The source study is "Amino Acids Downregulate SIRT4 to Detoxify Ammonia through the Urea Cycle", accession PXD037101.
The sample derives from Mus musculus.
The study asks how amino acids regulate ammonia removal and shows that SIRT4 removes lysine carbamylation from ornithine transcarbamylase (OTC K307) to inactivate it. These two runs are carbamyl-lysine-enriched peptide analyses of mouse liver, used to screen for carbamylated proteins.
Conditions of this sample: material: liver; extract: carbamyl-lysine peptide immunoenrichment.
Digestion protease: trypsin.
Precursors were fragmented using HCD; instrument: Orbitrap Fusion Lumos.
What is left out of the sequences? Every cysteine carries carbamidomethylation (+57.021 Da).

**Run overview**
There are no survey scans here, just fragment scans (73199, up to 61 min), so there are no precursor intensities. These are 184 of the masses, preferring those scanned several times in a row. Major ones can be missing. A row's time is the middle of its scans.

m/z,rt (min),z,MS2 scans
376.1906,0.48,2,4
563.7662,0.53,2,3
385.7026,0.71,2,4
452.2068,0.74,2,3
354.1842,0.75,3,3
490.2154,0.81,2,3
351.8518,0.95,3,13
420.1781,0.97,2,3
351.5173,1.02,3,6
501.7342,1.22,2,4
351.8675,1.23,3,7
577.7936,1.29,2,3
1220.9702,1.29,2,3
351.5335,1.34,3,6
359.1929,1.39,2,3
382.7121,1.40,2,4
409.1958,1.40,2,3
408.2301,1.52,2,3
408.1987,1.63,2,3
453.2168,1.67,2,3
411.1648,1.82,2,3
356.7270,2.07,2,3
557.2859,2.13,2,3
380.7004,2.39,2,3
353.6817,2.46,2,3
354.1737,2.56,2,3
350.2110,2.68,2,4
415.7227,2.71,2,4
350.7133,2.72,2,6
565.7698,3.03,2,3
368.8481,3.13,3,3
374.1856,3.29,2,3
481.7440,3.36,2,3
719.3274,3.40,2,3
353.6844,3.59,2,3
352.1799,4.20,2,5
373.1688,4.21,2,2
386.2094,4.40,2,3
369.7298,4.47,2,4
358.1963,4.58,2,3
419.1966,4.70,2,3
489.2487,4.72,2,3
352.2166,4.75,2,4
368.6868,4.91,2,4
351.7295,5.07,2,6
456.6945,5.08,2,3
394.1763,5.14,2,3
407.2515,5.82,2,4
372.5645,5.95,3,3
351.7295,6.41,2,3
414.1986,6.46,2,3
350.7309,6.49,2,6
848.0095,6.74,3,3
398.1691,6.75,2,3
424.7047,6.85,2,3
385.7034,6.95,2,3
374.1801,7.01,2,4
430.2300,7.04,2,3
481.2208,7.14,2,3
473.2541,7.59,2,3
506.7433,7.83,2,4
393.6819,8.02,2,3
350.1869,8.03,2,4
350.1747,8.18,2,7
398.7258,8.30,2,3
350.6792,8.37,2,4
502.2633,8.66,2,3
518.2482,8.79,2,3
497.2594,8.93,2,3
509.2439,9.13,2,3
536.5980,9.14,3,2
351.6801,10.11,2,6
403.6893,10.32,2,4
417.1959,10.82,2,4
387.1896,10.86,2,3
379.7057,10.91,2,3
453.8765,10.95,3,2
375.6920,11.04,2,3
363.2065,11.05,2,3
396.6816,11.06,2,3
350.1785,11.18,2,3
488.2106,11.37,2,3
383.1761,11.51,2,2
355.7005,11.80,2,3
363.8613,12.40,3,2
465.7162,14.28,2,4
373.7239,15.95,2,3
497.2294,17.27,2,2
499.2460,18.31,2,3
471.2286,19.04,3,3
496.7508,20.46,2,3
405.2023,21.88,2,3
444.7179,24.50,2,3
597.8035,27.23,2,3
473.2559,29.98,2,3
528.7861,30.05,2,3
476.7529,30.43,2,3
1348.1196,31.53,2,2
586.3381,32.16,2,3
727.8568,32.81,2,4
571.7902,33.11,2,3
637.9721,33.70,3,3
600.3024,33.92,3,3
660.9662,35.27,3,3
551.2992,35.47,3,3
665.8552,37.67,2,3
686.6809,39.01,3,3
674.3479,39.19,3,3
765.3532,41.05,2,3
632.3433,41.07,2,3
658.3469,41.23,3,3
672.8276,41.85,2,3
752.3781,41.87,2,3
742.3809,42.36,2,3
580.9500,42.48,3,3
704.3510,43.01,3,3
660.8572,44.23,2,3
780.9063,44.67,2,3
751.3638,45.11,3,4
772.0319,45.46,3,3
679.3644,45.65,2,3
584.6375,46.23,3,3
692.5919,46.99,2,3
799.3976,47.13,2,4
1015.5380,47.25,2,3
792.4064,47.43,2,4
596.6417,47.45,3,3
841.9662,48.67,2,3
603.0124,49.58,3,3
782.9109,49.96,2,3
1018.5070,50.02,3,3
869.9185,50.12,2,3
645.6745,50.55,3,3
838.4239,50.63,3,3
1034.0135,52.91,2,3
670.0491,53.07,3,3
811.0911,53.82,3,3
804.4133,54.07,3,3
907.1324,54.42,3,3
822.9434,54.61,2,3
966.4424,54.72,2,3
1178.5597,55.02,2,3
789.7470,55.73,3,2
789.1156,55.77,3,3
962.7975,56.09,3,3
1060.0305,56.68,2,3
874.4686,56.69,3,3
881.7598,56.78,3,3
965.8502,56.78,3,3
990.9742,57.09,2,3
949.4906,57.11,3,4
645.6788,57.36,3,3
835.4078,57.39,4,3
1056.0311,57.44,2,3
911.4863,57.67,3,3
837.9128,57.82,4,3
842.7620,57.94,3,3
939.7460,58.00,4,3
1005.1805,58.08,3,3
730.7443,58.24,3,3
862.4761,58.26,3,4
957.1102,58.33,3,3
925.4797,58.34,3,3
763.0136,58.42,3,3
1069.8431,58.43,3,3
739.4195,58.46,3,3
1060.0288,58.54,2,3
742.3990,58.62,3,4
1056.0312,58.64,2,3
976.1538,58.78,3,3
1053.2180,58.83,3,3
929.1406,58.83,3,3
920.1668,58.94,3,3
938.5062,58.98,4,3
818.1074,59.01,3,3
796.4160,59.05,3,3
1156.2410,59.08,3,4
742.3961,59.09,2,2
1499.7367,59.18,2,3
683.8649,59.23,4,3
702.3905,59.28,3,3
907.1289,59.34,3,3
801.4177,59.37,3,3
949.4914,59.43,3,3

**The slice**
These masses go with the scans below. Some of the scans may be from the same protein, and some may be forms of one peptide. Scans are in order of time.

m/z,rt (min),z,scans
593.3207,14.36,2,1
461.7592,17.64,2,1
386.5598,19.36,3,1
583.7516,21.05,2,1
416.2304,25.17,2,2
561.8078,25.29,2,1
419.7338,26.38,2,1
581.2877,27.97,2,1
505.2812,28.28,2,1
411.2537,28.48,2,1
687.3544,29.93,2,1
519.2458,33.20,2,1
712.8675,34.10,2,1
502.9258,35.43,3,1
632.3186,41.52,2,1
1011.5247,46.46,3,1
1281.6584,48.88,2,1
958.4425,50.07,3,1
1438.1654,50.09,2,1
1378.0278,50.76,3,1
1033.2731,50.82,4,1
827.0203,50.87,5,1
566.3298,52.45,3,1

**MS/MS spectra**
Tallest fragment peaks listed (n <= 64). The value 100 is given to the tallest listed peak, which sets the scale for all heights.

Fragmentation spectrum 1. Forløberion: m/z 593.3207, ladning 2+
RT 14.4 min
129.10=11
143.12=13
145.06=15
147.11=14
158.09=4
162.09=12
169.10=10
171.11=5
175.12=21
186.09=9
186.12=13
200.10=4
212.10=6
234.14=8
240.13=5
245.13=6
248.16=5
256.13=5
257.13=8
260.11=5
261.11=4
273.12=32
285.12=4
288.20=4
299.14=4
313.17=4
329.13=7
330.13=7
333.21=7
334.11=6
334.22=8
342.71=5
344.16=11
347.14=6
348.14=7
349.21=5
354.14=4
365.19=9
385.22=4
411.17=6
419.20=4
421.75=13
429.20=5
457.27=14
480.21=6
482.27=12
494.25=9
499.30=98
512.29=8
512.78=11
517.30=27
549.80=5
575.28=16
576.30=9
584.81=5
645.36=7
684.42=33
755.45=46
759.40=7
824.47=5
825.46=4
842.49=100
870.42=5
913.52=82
Ion assignments:
y7: 842.49
y6: 755.45
y1: 175.12
y7^2+: 421.75
b4: 344.16
b2: 186.09
precursor-NH3^2+: 584.81
y7-H2O: 824.47
y7-NH3: 825.46
a2: 158.09
Putative peptide: QGGTSLIWAPR
Confidence: 0.70
Alternative assignments: none of these - 0.30
Source protein: Cilia- and flagella-associated protein 44 (Cfap44, E9Q5M6), if the peptide is right

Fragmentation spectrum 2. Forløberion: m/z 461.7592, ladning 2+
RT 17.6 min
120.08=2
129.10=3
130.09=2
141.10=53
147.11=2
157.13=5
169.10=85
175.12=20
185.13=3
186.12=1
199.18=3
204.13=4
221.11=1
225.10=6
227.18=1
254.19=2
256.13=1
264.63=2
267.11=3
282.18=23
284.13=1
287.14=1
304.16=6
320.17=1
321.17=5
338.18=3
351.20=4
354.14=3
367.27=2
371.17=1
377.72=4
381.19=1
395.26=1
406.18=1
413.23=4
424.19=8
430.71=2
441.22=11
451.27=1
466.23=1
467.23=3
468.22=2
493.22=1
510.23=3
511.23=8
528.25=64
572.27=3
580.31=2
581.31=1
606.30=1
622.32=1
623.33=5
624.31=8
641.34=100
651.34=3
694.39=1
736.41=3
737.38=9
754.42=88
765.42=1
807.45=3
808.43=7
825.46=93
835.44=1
Ion assignments:
y5: 641.34
y7: 825.46
y6: 754.42
b2: 169.10
y4: 528.25
a2: 141.10
b3: 282.18
y1: 175.12
y3: 441.22
y5-NH3: 624.31
y4-NH3: 511.23
y3-NH3: 424.19
y7-NH3: 808.43
int SH: 225.10
y2: 304.16
int AI-CO: 157.13
y5-H2O: 623.33
y5^2+: 321.17
y6^2+: 377.72
y7^2+: 413.23
int SHE: 354.14
int IL-CO: 199.18
y7-H2O: 807.45
int LSH: 338.18
y6-H2O: 736.41
int AI: 185.13
int LSHE: 467.23
int HE: 267.11
y4^2+: 264.63
a4: 367.27
a3: 254.19
b4: 395.26
int LSH-H2O: 320.17
int IL: 227.18
int ILSH: 451.27
y2-NH3: 287.14
Putative peptide: PAILSHER
Confidence: 0.99
Source protein: Long-chain fatty acid transport protein 5 (Slc27a5, Q4LDG0)

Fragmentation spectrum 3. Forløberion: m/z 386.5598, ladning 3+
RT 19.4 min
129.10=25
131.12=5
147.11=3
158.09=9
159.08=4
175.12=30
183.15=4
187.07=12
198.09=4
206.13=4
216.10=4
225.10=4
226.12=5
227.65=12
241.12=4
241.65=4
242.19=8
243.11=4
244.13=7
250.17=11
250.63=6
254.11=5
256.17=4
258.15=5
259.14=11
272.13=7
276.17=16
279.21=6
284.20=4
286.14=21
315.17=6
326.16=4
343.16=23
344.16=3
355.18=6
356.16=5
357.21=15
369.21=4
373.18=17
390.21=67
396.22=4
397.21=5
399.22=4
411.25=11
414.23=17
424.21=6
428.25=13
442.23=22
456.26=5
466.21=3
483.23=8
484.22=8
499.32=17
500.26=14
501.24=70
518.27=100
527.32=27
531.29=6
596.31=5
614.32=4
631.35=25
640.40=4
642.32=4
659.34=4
Ion assignments:
y4: 518.27
y4-NH3: 501.24
y3: 390.21
y1: 175.12
b5: 527.32
y5: 631.35
int DAV: 286.14
int KDAV: 414.23
y3-NH3: 373.18
a5: 499.32
y2: 276.17
b3: 357.21
y4-H2O: 500.26
b4: 428.25
int DA: 187.07
y2-NH3: 259.14
y1-NH3: 158.09
b2: 242.19
int KD: 244.13
y4-H2O^2+: 250.63
int KDA: 315.17
y5-NH3: 614.32
int QN: 243.11
int NT: 216.10
int DAVI: 399.22
int DA-CO: 159.08
int AVI: 284.20
int NT-H2O: 198.09
b6: 640.40
Putative peptide: LKDAVIQNTR
Confidence: 0.99
Source protein: Long-chain fatty acid transport protein 5 (Slc27a5, Q4LDG0)

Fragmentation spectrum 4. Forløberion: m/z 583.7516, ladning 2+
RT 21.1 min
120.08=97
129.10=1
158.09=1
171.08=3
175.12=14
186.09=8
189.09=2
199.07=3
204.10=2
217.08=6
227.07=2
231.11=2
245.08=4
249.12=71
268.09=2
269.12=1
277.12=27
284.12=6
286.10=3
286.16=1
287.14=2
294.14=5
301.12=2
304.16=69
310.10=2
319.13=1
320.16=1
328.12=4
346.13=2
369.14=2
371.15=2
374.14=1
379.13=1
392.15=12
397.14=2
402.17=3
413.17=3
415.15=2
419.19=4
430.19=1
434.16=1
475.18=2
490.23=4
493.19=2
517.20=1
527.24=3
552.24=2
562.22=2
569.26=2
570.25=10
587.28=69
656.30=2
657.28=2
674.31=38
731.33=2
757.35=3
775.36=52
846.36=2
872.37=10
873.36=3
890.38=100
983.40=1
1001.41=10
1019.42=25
Ion assignments:
y8: 890.38
immonium F: 120.08
a2: 249.12
y2: 304.16
y5: 587.28
y7: 775.36
y6: 674.31
b2: 277.12
y9: 1019.42
y1: 175.12
b3: 392.15
y5-NH3: 570.25
y8-H2O: 872.37
y9-H2O: 1001.41
int PAD: 284.12
int DT: 217.08
y5^2+: 294.14
int ED: 245.08
y4: 490.23
y3: 419.19
y8-NH3: 873.36
int DT-H2O: 199.07
int PADE: 413.17
y7-H2O: 757.35
int TS-H2O: 171.08
y3-NH3: 402.17
int ED-H2O: 227.07
y2-NH3: 287.14
y6-H2O: 656.30
int TS: 189.09
y6-NH3: 657.28
b5-H2O: 562.22
b4: 493.19
b4-H2O: 475.18
y1-NH3: 158.09
b3-H2O: 374.14
Putative peptide: FEDTSPADER
Confidence: 0.99
Source protein: Heat shock protein 75 kDa, mitochondrial (Trap1, Q9CQN1)

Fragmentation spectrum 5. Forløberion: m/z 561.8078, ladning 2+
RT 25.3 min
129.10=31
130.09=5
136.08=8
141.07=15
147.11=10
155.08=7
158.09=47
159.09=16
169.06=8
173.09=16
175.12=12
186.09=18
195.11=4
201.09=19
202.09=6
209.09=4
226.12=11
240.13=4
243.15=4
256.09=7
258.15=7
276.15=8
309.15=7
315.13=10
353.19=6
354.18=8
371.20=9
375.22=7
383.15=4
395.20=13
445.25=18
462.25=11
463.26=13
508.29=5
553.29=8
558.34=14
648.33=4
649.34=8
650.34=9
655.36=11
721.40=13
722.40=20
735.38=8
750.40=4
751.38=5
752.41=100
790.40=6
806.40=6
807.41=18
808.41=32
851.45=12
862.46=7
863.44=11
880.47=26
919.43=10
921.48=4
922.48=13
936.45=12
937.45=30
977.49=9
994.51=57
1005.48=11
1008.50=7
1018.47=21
Ion assignments:
y6: 752.41
y8: 994.51
y1-NH3: 158.09
y7: 880.47
y3: 395.20
y1: 175.12
y5: 655.36
y7-NH3: 863.44
b2-NH3: 226.12
y8-NH3: 977.49
b3: 371.20
b3-NH3: 354.18
y6-NH3: 735.38
immonium Y: 136.08
precursor-NH3^2+: 553.29
b3-H2O: 353.19
y4: 508.29
b2: 243.15
Putative peptide: KNQPFLGYR
Confidence: 0.99
Source protein: Long-chain fatty acid transport protein 5 (Slc27a5, Q4LDG0)
Likely also present: NAEGTWSVEK/2 at m/z 560.77, with y1 147.11, b2 186.09, y2 276.15, b3 315.13, y3 375.22, y4 462.25, y7 806.40

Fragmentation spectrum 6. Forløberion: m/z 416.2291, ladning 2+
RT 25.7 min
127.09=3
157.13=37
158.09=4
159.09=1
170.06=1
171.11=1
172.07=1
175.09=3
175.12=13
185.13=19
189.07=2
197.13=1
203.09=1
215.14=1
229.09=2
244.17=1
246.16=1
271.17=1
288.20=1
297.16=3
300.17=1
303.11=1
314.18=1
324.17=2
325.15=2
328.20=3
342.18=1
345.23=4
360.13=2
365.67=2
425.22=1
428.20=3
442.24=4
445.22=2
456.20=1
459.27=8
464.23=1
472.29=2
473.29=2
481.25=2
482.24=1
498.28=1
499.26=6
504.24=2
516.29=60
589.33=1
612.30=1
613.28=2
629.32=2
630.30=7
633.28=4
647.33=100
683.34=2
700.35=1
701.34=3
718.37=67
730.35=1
Ion assignments:
y6: 647.33
y7: 718.37
y5: 516.29
a2: 157.13
b2: 185.13
y1: 175.12
y4: 459.27
y6-NH3: 630.30
y5-NH3: 499.26
y3: 345.23
y4-NH3: 442.24
y1-NH3: 158.09
y3-NH3: 328.20
int AM-CO: 175.09
y7-NH3: 701.34
int MGNG: 360.13
int GNG: 229.09
y6^2+: 324.17
int MG: 189.07
int GL: 171.11
y2: 288.20
int MGN: 303.11
int AM: 203.09
int GNGL: 342.18
int GN: 172.07
Putative peptide: LAMGNGLR
Confidence: 0.99
Source protein: Long-chain fatty acid transport protein 5 (Slc27a5, Q4LDG0)

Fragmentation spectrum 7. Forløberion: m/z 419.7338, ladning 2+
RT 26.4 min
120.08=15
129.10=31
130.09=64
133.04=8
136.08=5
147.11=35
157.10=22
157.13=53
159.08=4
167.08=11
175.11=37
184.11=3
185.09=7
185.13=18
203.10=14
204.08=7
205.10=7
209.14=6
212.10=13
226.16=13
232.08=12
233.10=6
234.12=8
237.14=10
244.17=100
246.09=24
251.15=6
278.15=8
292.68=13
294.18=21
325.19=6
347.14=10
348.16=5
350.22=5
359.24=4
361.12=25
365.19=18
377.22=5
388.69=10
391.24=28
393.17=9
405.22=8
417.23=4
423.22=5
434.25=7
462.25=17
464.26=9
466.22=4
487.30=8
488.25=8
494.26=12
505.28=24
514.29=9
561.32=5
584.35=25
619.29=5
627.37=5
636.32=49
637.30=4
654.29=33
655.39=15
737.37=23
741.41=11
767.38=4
Ion assignments:
y1-NH3: 130.09
y1: 147.11
y1-H2O: 129.10
b2: 212.10
y4: 514.29
y2: 278.15
b3: 325.19
b5: 561.32
y5: 627.37
a2: 184.11
Putative peptide: NPLVHMK
Confidence: 0.85
Alternative assignments: none of these - 0.15
Source protein: Cilia- and flagella-associated protein 44 (Cfap44, E9Q5M6)

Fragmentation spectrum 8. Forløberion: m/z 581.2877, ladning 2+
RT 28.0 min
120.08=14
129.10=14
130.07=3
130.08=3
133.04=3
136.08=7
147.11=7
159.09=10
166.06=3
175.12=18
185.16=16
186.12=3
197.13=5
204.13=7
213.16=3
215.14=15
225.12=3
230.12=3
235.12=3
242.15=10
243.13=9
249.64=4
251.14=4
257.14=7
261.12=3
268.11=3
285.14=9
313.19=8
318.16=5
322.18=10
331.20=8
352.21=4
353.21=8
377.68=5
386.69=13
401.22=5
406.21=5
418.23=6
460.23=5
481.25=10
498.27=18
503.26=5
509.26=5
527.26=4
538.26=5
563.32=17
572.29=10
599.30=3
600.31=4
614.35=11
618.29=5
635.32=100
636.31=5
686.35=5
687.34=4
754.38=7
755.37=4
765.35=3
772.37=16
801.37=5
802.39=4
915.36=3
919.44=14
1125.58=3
Ion assignments:
y5: 635.32
y1: 175.12
y6: 772.37
a2: 215.14
y7: 919.44
immonium F: 120.08
y6^2+: 386.69
precursor-H2O^2+: 572.29
b2: 243.13
int FH: 285.14
int FH-CO: 257.14
immonium Y: 136.08
y4: 538.26
b4-H2O: 509.26
y6-H2O^2+: 377.68
y5^2+: 318.16
y5-NH3: 618.29
y7^2+: 460.23
b4: 527.26
b2-H2O: 225.12
y4-NH3^2+: 261.12
int HP: 235.12
Putative peptide: ELFHPYAER
Confidence: 0.98
Source protein: Apolipoprotein A-V (Apoa5, Q8C7G5)

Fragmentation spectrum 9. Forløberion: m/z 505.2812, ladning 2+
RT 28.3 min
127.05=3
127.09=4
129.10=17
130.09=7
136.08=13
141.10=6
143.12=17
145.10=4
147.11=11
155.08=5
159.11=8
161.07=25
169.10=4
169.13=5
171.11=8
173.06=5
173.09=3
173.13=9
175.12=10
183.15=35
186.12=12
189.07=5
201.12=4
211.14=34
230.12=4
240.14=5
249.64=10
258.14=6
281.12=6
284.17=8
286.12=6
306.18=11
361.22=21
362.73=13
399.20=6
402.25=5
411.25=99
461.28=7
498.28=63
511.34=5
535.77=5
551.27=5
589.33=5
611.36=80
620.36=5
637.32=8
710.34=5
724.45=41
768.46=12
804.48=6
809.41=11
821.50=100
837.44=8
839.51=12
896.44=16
Ion assignments:
y7: 821.50
y7^2+: 411.25
y5: 611.36
y4: 498.28
y6: 724.45
int PL-CO: 183.15
int PL: 211.14
a2: 161.07
y3: 361.22
y6^2+: 362.73
y5^2+: 306.18
y4^2+: 249.64
y1: 175.12
b4: 399.20
b3: 286.12
y7-NH3: 804.48
y7-H2O^2+: 402.25
b2: 189.07
Putative peptide: GMPLLHSVR
Confidence: 0.90
Source protein: Long-chain fatty acid transport protein 5 (Slc27a5, Q4LDG0)

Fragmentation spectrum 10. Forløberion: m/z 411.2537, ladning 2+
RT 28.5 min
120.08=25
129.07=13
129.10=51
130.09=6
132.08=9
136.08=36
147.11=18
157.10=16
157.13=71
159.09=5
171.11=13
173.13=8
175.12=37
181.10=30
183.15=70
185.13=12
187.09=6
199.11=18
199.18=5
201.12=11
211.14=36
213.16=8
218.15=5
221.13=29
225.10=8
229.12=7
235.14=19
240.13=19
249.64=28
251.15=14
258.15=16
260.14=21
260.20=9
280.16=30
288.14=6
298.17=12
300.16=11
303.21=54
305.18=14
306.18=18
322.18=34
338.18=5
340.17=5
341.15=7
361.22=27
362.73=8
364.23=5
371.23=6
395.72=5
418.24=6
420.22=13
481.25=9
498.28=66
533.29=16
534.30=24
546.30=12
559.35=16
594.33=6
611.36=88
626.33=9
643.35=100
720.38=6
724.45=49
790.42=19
Against scan 9, this peptide measures about 188.06 Da lighter. Shared peaks include scan 9's y1, y3, y4, y4^2+, y5, y5^2+, y6 and y6^2+. Shifted by that mass: that scan's b4 to 211.14 (b2 here).
Ion assignments:
y5: 611.36
a2: 183.15
y4: 498.28
y6: 724.45
y1: 175.12
b2: 211.14
y4^2+: 249.64
y3: 361.22
y5^2+: 306.18
y4-NH3: 481.25
y6^2+: 362.73
y5-NH3: 594.33
int LHS: 338.18
int LLH: 364.23
Putative peptide: PLLHSVR
Confidence: 0.98
Source protein: Long-chain fatty acid transport protein 5 (Slc27a5, Q4LDG0)

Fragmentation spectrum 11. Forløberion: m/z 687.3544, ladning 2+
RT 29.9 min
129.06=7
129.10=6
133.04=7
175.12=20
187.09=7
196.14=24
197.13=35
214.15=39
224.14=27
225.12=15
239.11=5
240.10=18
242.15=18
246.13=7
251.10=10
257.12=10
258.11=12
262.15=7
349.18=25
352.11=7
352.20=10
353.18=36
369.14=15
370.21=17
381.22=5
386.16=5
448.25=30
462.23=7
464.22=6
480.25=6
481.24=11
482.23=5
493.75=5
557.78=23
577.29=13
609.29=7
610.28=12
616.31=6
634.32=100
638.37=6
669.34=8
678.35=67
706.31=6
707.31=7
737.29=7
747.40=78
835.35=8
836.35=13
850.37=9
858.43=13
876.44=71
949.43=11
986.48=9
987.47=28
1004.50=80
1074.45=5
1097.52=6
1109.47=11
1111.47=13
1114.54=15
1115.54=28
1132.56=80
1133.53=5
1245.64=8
Ion assignments:
y6: 634.32
y10: 1132.56
y9: 1004.50
y7: 747.40
y8: 876.44
precursor-H2O^2+: 678.35
a2: 214.15
b3-NH3: 353.18
y4: 448.25
y10-NH3: 1115.54
y9-NH3: 987.47
b2-H2O: 224.14
y3: 349.18
y10-H2O^2+: 557.78
y1: 175.12
int QE-H2O: 240.10
b2: 242.15
b3: 370.21
b2-NH3: 225.12
y10-H2O: 1114.54
y5: 577.29
y8-H2O: 858.43
b5-NH3: 610.28
int QE: 258.11
b4-NH3: 481.24
b3-H2O: 352.20
int QQ: 257.12
y9-H2O: 986.48
y11: 1245.64
y2: 262.15
b5-H2O: 609.29
b4-H2O: 480.25
y6-H2O: 616.31
int QQE: 386.16
y9-H2O^2+: 493.75
Putative peptide: QLQQELGEVSSR
Confidence: 0.99
Source protein: Apolipoprotein A-V (Apoa5, Q8C7G5)

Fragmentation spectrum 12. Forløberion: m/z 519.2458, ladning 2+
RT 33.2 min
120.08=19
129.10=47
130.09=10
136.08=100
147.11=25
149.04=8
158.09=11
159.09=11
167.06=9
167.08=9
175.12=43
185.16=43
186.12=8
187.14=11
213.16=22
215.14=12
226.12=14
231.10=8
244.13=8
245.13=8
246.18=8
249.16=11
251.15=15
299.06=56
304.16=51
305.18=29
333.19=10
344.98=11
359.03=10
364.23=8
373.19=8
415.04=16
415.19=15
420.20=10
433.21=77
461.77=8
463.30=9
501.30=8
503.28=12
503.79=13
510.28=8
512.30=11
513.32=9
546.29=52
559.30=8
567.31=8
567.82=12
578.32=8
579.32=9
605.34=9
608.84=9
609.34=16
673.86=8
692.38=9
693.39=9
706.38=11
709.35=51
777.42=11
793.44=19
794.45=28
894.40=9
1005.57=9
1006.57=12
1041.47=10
Ion assignments: -
Putative peptide: unknown

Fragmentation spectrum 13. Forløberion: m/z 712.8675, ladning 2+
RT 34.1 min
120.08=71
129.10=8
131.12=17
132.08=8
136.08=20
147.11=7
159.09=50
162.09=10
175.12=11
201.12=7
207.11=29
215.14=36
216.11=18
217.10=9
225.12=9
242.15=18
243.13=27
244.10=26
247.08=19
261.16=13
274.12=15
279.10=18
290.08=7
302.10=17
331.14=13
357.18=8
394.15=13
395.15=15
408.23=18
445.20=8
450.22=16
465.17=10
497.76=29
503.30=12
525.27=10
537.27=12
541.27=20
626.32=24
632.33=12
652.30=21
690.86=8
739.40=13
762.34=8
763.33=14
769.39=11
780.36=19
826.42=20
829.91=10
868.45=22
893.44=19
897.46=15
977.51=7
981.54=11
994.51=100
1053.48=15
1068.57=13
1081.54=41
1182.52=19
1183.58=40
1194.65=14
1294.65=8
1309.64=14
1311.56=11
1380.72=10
Ion assignments:
y10: 1183.58
y5: 626.32
y7: 868.45
immonium Y: 136.08
b2: 242.15
y6: 739.40
y9: 1068.57
y8: 981.54
y4: 525.27
b2-NH3: 225.12
b3: 357.18
y1-H2O: 129.10
y1: 147.11
Putative peptide: IQDSLEITNTYK
Confidence: 0.99
Source protein: Long-chain fatty acid transport protein 5 (Slc27a5, Q4LDG0)

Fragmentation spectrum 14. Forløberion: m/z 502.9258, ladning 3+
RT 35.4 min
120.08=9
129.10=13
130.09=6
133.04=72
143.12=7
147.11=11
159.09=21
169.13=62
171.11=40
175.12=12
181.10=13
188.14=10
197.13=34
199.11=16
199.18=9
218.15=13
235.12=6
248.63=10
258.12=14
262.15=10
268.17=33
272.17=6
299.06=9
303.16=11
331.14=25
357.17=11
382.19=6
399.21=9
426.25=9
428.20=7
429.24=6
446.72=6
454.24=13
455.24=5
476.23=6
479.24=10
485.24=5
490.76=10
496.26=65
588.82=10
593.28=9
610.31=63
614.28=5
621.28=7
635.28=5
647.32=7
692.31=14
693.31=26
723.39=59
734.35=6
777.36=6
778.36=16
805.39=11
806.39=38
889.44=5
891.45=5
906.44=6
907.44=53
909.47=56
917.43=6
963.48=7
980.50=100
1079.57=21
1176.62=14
Ion assignments:
y8: 980.50
immonium C(cam): 133.04
y4: 496.26
y5: 610.31
int PV-CO: 169.13
y6: 723.39
y7: 909.47
b2: 171.11
int PV: 197.13
int PVA: 268.17
b3: 331.14
y9: 1079.57
immonium W: 159.09
int AW: 258.12
y10: 1176.62
int PVAW: 454.24
y1: 175.12
y10^2+: 588.82
y2: 262.15
y4^2+: 248.63
y4-NH3: 479.24
y8^2+: 490.76
y3: 399.21
y5-NH3: 593.28
y8-NH3: 963.48
a2: 143.12
b4: 428.20
int PH: 235.12
y3-NH3: 382.19
y7-NH3^2+: 446.72
y7^2+: 455.24
y7-H2O: 891.45
Putative peptide: LGCPVAWINPHSR
Confidence: 0.99
Source protein: Long-chain fatty acid transport protein 5 (Slc27a5, Q4LDG0)

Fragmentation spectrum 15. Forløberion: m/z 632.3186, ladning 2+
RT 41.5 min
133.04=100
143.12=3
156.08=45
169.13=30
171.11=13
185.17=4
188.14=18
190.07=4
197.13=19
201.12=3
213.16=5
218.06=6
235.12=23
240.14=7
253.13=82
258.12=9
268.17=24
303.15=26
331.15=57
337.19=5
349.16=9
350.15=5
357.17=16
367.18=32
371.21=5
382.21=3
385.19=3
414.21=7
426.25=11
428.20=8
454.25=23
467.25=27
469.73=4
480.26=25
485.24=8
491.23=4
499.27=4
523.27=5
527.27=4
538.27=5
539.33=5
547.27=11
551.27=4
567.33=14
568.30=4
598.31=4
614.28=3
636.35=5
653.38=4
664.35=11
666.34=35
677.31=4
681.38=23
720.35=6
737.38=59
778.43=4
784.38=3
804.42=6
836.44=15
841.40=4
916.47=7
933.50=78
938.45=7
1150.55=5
Relative to scan 14, the neutral mass is about 243.13 Da lighter. Recurring here: scan 14's b2, b3 and b4. Shifted by that mass: scan 14's y3 to 156.08 (y1 here), y4 to 253.13 (y2 here), y5 to 367.18 (y3 here), y6 to 480.26 (y4 here), y7 to 666.34 (y5 here).
Ion assignments:
immonium C(cam): 133.04
y2: 253.13
y8: 933.50
y6: 737.38
b3: 331.15
y1: 156.08
y5: 666.34
y3: 367.18
int PV-CO: 169.13
y8^2+: 467.25
a3: 303.15
y4: 480.26
int PVA: 268.17
int PVAWIN: 681.38
int PVAW: 454.25
y2-H2O: 235.12
int PV: 197.13
y7: 836.44
int PVAWI: 567.33
b2: 171.11
y9^2+: 547.27
int AW: 258.12
y3-H2O: 349.16
b4: 428.20
y8-NH3: 916.47
int GC: 218.06
y6-NH3: 720.35
int AWI: 371.21
y10: 1150.55
y3-NH3: 350.15
int GC-CO: 190.07
b5: 527.27
b6: 598.31
a5: 499.27
b7: 784.38
a2: 143.12
Putative peptide: LGCPVAWINPH
Confidence: 0.99
Source protein: Long-chain fatty acid transport protein 5 (Slc27a5, Q4LDG0)

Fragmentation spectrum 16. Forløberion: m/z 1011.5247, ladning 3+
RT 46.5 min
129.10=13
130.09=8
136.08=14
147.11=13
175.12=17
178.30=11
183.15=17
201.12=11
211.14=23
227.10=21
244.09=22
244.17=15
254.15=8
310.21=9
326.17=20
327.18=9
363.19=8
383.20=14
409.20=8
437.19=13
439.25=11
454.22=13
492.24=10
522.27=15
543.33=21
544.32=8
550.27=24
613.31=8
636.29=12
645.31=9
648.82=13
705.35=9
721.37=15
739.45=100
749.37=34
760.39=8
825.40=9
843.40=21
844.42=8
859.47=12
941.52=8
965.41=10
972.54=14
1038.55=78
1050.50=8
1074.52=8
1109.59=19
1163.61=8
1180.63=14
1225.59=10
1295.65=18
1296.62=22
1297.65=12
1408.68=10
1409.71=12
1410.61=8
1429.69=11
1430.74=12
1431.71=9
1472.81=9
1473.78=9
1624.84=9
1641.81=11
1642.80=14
Ion assignments:
y7: 739.45
y10: 1038.55
b13: 1296.62
b8: 843.40
y5: 543.33
y11: 1109.59
y13: 1295.65
y1: 175.12
y12: 1180.63
immonium Y: 136.08
b13^2+: 648.82
b14: 1409.71
int SL: 201.12
b30^2+: 1429.69
b12: 1225.59
b14^2+: 705.35
b6: 645.31
b8-H2O: 825.40
y9: 941.52
b12^2+: 613.31
b16-H2O^2+: 760.39
int PGV: 254.15
y12-NH3: 1163.61
Putative peptide: YLGHSSPTPGVEALGASLDAAPSDPVPASLR
Confidence: 0.90
Source protein: Long-chain fatty acid transport protein 5 (Slc27a5, Q4LDG0)

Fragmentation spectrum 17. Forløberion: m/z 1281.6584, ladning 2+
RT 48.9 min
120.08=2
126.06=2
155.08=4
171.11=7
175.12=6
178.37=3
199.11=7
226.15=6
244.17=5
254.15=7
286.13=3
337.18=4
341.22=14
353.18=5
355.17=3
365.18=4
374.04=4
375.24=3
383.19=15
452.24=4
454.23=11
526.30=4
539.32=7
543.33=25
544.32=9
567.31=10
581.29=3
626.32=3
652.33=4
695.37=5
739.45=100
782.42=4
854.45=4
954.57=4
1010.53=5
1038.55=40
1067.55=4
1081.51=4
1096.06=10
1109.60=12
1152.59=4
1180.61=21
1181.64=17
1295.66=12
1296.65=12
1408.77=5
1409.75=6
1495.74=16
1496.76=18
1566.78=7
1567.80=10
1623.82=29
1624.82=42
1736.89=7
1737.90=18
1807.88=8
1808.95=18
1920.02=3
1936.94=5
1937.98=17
Relative to scan 16, this peptide measures about 470.25 Da lighter. Recurring here: that scan's y1, y5, y7, y10, y11, y12 and y13.
Ion assignments:
y7: 739.45
y17 isotope: 1624.82
y10: 1038.55
y17: 1623.82
y5: 543.33
y12: 1180.61
int SPTP: 383.19
y13 isotope: 1296.65
y13: 1295.66
y11: 1109.60
int PGVEA: 454.23
int PGVEAL: 567.31
int PGV: 254.15
y18: 1736.89
int LG: 171.11
int PT: 199.11
y1: 175.12
y14: 1408.77
int PTPG: 353.18
b12: 1067.55
int PG: 155.08
y5-NH3: 526.30
b7: 626.32
int PTPGVE: 581.29
y3: 375.24
Putative peptide: SSPTPGVEALGASLDAAPSDPVPASLR
Confidence: 0.99
Source protein: Long-chain fatty acid transport protein 5 (Slc27a5, Q4LDG0)

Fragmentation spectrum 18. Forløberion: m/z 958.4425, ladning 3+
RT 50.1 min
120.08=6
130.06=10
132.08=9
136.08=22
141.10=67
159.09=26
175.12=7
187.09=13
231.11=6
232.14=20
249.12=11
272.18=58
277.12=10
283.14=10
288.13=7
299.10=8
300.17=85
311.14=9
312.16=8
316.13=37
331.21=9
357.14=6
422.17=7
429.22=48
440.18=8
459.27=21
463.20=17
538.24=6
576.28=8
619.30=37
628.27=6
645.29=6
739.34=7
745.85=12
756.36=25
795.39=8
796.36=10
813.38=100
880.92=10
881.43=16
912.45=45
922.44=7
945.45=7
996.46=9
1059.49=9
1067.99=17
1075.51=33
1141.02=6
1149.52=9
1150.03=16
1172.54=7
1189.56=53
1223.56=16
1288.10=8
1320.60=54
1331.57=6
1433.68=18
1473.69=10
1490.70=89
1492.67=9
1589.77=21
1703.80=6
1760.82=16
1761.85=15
Ion assignments:
y8: 813.38
y14: 1490.70
b2: 300.17
a2: 272.18
y12: 1320.60
y11: 1189.56
b3: 429.22
y9: 912.45
int WE: 316.13
y6: 619.30
y10: 1075.51
immonium W: 159.09
y7: 756.36
immonium Y: 136.08
y5: 459.27
y15: 1589.77
y2: 232.14
y13: 1433.68
y21^2+: 1067.99
y17^2+ isotope: 881.43
y17: 1760.82
y14^2+: 745.85
int EF-CO: 249.12
y14-NH3: 1473.69
b6: 796.36
y17^2+: 880.92
int EF: 277.12
int FY-CO: 283.14
y21-NH3^2+: 1059.49
y3: 331.21
y22^2+: 1149.52
int FY: 311.14
y15^2+: 795.39
int EFY: 440.18
b4: 576.28
int WE-CO: 288.13
y1: 175.12
int EFY-H2O: 422.17
y18^2+: 945.45
b5: 739.34
y11-NH3: 1172.54
y16: 1703.80
immonium F: 120.08
y22-NH3^2+: 1141.02
Putative peptide: IWEFYGSTEGNVGLMNYVGHCGAVGR
Confidence: 0.99
Source protein: Long-chain fatty acid transport protein 5 (Slc27a5, Q4LDG0)

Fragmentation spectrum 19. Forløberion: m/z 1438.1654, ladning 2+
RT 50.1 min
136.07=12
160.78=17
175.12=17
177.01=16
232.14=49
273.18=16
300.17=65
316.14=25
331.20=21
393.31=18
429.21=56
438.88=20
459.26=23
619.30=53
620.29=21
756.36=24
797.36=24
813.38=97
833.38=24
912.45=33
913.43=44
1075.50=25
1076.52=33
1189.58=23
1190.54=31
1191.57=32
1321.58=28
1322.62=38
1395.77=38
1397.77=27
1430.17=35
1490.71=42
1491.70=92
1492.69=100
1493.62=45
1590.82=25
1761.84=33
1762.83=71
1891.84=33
Ion assignments:
y8: 813.38
y14: 1491.70
y17 isotope: 1762.83
b2: 300.17
b3: 429.21
y6: 619.30
y2: 232.14
y17: 1761.84
y9: 912.45
y11: 1190.54
y12: 1321.58
y10: 1075.50
y7: 756.36
y5: 459.26
y3: 331.20
y1: 175.12
immonium Y: 136.07
Putative peptide: IWEFYGSTEGNVGLMN[+0.9840]YVGHCGAVGR with an M+1 precursor
Confidence: 0.80
Alternative assignments: IWEFYGSTEGNVGLMNYVGHCGAVGR with an M+2 precursor - 0.10
Source protein: Long-chain fatty acid transport protein 5 (Slc27a5, Q4LDG0)

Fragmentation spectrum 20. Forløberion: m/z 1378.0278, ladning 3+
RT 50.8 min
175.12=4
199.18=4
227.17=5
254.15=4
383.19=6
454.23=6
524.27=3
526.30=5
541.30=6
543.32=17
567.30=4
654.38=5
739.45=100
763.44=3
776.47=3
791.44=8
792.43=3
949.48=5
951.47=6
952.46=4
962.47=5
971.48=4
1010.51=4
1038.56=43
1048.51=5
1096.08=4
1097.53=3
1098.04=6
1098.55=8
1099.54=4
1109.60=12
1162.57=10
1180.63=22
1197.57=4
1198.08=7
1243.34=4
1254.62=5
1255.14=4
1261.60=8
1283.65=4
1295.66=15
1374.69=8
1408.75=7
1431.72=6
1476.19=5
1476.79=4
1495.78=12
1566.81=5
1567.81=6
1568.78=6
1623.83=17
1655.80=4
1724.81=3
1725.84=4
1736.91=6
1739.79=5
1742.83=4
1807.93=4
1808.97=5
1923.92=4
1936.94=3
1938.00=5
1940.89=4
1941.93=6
Ion assignments:
y7: 739.45
y10: 1038.56
y12: 1180.63
y17: 1623.83
y5: 543.32
y13: 1295.66
y15: 1495.78
y11: 1109.60
b9: 1098.55
b10: 1261.60
b7: 791.44
b11: 1374.69
b22^2+ isotope: 1198.08
y14: 1408.75
int SPTP: 383.19
b8: 951.47
b13: 1568.78
y18: 1736.91
b5: 541.30
y16 isotope: 1567.81
b12: 1431.72
int PGVEA: 454.23
y16: 1566.81
b6: 654.38
b17-NH3^2+: 962.47
b2: 227.17
y5-NH3: 526.30
y1: 175.12
y19: 1807.93
b17-NH3: 1923.92
b15: 1742.83
a2: 199.18
b22^2+: 1197.57
int PGV: 254.15
b14: 1655.80
b5-NH3: 524.27
b20^2+: 1097.53
b15-H2O: 1724.81
Putative peptide: LLAENIHCFYLGHSSPTPGVEALGASLDAAPSDPVPASLR with an M+2 precursor
Confidence: 0.99
Source protein: Long-chain fatty acid transport protein 5 (Slc27a5, Q4LDG0)

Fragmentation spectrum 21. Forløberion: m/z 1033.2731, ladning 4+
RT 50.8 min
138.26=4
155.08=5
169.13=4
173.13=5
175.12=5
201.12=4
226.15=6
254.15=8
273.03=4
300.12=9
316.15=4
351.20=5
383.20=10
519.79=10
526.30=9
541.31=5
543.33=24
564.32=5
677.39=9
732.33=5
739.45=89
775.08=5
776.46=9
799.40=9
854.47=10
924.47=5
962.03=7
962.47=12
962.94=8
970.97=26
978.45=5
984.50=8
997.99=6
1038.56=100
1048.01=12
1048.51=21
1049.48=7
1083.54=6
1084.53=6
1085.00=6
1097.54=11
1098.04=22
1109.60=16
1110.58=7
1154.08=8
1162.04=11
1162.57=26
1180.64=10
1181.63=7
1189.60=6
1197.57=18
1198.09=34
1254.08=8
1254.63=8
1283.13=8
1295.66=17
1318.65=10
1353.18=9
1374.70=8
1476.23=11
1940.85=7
Compared with scan 16, the neutral mass is about 1097.51 Da heavier. Recurring here: that scan's y1, y5, y7, y10, y11, y12 and y13. Shifted by that mass, divided by the ion's charge: scan 16's b12^2+ to 1162.04 (b21^2+ here), b13^2+ to 1197.57 (b22^2+ here).
Ion assignments:
y10: 1038.56
y7: 739.45
b17^2+: 970.97
y5: 543.33
b20^2+ isotope: 1098.04
b19^2+ isotope: 1048.51
b22^2+: 1197.57
y13: 1295.66
y11: 1109.60
b17-NH3^2+: 962.47
b19^2+: 1048.01
b20^2+: 1097.54
b21^2+: 1162.04
y10^2+: 519.79
y12: 1180.64
y8: 854.47
y5-NH3: 526.30
b26-NH3^2+: 1353.18
int PSD: 300.12
b11: 1374.70
int PGV: 254.15
y9-NH3: 924.47
b5: 541.31
int PG: 155.08
y1: 175.12
int SL-CO: 173.13
int SLD: 316.15
int SL: 201.12
Putative peptide: LLAENIHCFYLGHSSPTPGVEALGASLDAAPSDPVPASLR
Confidence: 0.90
Source protein: Long-chain fatty acid transport protein 5 (Slc27a5, Q4LDG0)

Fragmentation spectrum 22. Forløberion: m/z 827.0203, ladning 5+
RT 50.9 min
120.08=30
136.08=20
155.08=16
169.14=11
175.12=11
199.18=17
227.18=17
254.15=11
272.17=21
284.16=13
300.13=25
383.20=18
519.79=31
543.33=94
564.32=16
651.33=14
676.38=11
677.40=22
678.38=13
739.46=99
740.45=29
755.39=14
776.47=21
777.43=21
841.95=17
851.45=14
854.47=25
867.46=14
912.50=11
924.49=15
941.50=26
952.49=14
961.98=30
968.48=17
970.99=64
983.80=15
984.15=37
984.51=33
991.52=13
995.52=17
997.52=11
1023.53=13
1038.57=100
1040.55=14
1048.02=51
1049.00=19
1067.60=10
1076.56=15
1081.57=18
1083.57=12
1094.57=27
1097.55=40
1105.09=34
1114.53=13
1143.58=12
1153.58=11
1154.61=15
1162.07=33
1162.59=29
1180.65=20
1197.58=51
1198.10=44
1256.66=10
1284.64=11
Ion assignments:
y10: 1038.57
y7: 739.46
y5: 543.33
b17^2+: 970.99
b19^2+: 1048.02
b22^2+: 1197.58
b20^2+: 1097.55
b28^3+: 984.15
b21^2+: 1162.07
y10^2+: 519.79
immonium F: 120.08
b17-H2O^2+: 961.98
y9: 941.50
int PSD: 300.13
y5^2+: 272.17
y12: 1180.65
immonium Y: 136.08
int SPTP: 383.20
a2: 199.18
b2: 227.18
int PG: 155.08
y9-NH3: 924.49
b21-NH3^2+: 1153.58
y1: 175.12
int PGV: 254.15
Putative peptide: LLAENIHCFYLGHSSPTPGVEALGASLDAAPSDPVPASLR with an M+1 precursor
Confidence: 0.90
Source protein: Long-chain fatty acid transport protein 5 (Slc27a5, Q4LDG0)

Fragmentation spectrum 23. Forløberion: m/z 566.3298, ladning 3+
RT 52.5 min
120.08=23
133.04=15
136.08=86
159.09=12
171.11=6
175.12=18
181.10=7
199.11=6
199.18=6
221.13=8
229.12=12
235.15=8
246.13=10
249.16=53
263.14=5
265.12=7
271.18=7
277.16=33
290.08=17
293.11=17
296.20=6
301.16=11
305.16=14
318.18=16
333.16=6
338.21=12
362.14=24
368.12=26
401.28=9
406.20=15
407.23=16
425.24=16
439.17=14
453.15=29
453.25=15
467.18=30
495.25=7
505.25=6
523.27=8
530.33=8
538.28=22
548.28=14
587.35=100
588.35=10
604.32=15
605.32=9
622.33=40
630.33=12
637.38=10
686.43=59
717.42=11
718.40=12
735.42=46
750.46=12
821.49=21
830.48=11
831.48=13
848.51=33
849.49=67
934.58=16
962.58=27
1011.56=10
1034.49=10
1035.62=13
Ion assignments:
y5: 587.35
immonium Y: 136.08
y7: 849.49
y6: 686.43
int LY-CO: 249.16
b7: 735.42
b6: 622.33
b8: 848.51
int LY: 277.16
y8: 962.58
y1: 175.12
y7^2+: 425.24
b6-H2O: 604.32
b8-NH3: 831.48
b7-NH3: 718.40
b7-H2O: 717.42
b8-H2O: 830.48
b9: 1011.56
y3: 401.28
y4: 530.33
b5: 523.27
int YV-CO: 235.15
y2-NH3: 271.18
b5-H2O: 505.25
int YV: 263.14
Putative peptide: QHGVTVILYVGEILR
Confidence: 0.99
Source protein: Long-chain fatty acid transport protein 5 (Slc27a5, Q4LDG0)

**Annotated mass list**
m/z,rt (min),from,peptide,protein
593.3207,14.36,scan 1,QGGTSLIWAPR (uncertain),"Cfap44, if the peptide is right"
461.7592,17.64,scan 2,PAILSHER,Slc27a5
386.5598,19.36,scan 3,LKDAVIQNTR,Slc27a5
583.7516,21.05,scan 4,FEDTSPADER,Trap1
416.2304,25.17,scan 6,LAMGNGLR,Slc27a5
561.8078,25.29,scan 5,KNQPFLGYR,Slc27a5
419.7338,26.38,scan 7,NPLVHMK,Cfap44
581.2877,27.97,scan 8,ELFHPYAER,Apoa5
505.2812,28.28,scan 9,GMPLLHSVR,Slc27a5
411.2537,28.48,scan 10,PLLHSVR,Slc27a5
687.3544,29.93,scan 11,QLQQELGEVSSR,Apoa5
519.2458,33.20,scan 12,unlabelled,-
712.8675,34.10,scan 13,IQDSLEITNTYK,Slc27a5
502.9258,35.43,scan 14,LGCPVAWINPHSR,Slc27a5
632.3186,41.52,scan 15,LGCPVAWINPH,Slc27a5
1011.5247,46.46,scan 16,YLGHSSPTPGVEALGASLDAAPSDPVPASLR,Slc27a5
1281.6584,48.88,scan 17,SSPTPGVEALGASLDAAPSDPVPASLR,Slc27a5
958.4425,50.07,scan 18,IWEFYGSTEGNVGLMNYVGHCGAVGR,Slc27a5
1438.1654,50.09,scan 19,IWEFYGSTEGNVGLMN[+0.9840]YVGHCGAVGR with an M+1 precursor (uncertain),Slc27a5
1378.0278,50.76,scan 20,LLAENIHCFYLGHSSPTPGVEALGASLDAAPSDPVPASLR with an M+2 precursor,Slc27a5
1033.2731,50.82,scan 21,LLAENIHCFYLGHSSPTPGVEALGASLDAAPSDPVPASLR,Slc27a5
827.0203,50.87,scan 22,LLAENIHCFYLGHSSPTPGVEALGASLDAAPSDPVPASLR with an M+1 precursor,Slc27a5
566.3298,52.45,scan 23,QHGVTVILYVGEILR,Slc27a5

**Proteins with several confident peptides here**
- Scans 2, 3, 5, 6, 9, 10, 13, 14, 15, 16, 17, 18, 19, 20, 21, 22 and 23: 14 peptides of Long-chain fatty acid transport protein 5 (Slc27a5, Q4LDG0). These scans cover residues 162-171, 196-217, 241-280, 303-310, 372-386, 404-411, 427-452, 500-508 and 630-641 of its 689 residues.
- Scans 8 and 11: 2 peptides of Apolipoprotein A-V (Apoa5, Q8C7G5). These scans cover residues 90-101 and 184-192 of its 368 residues.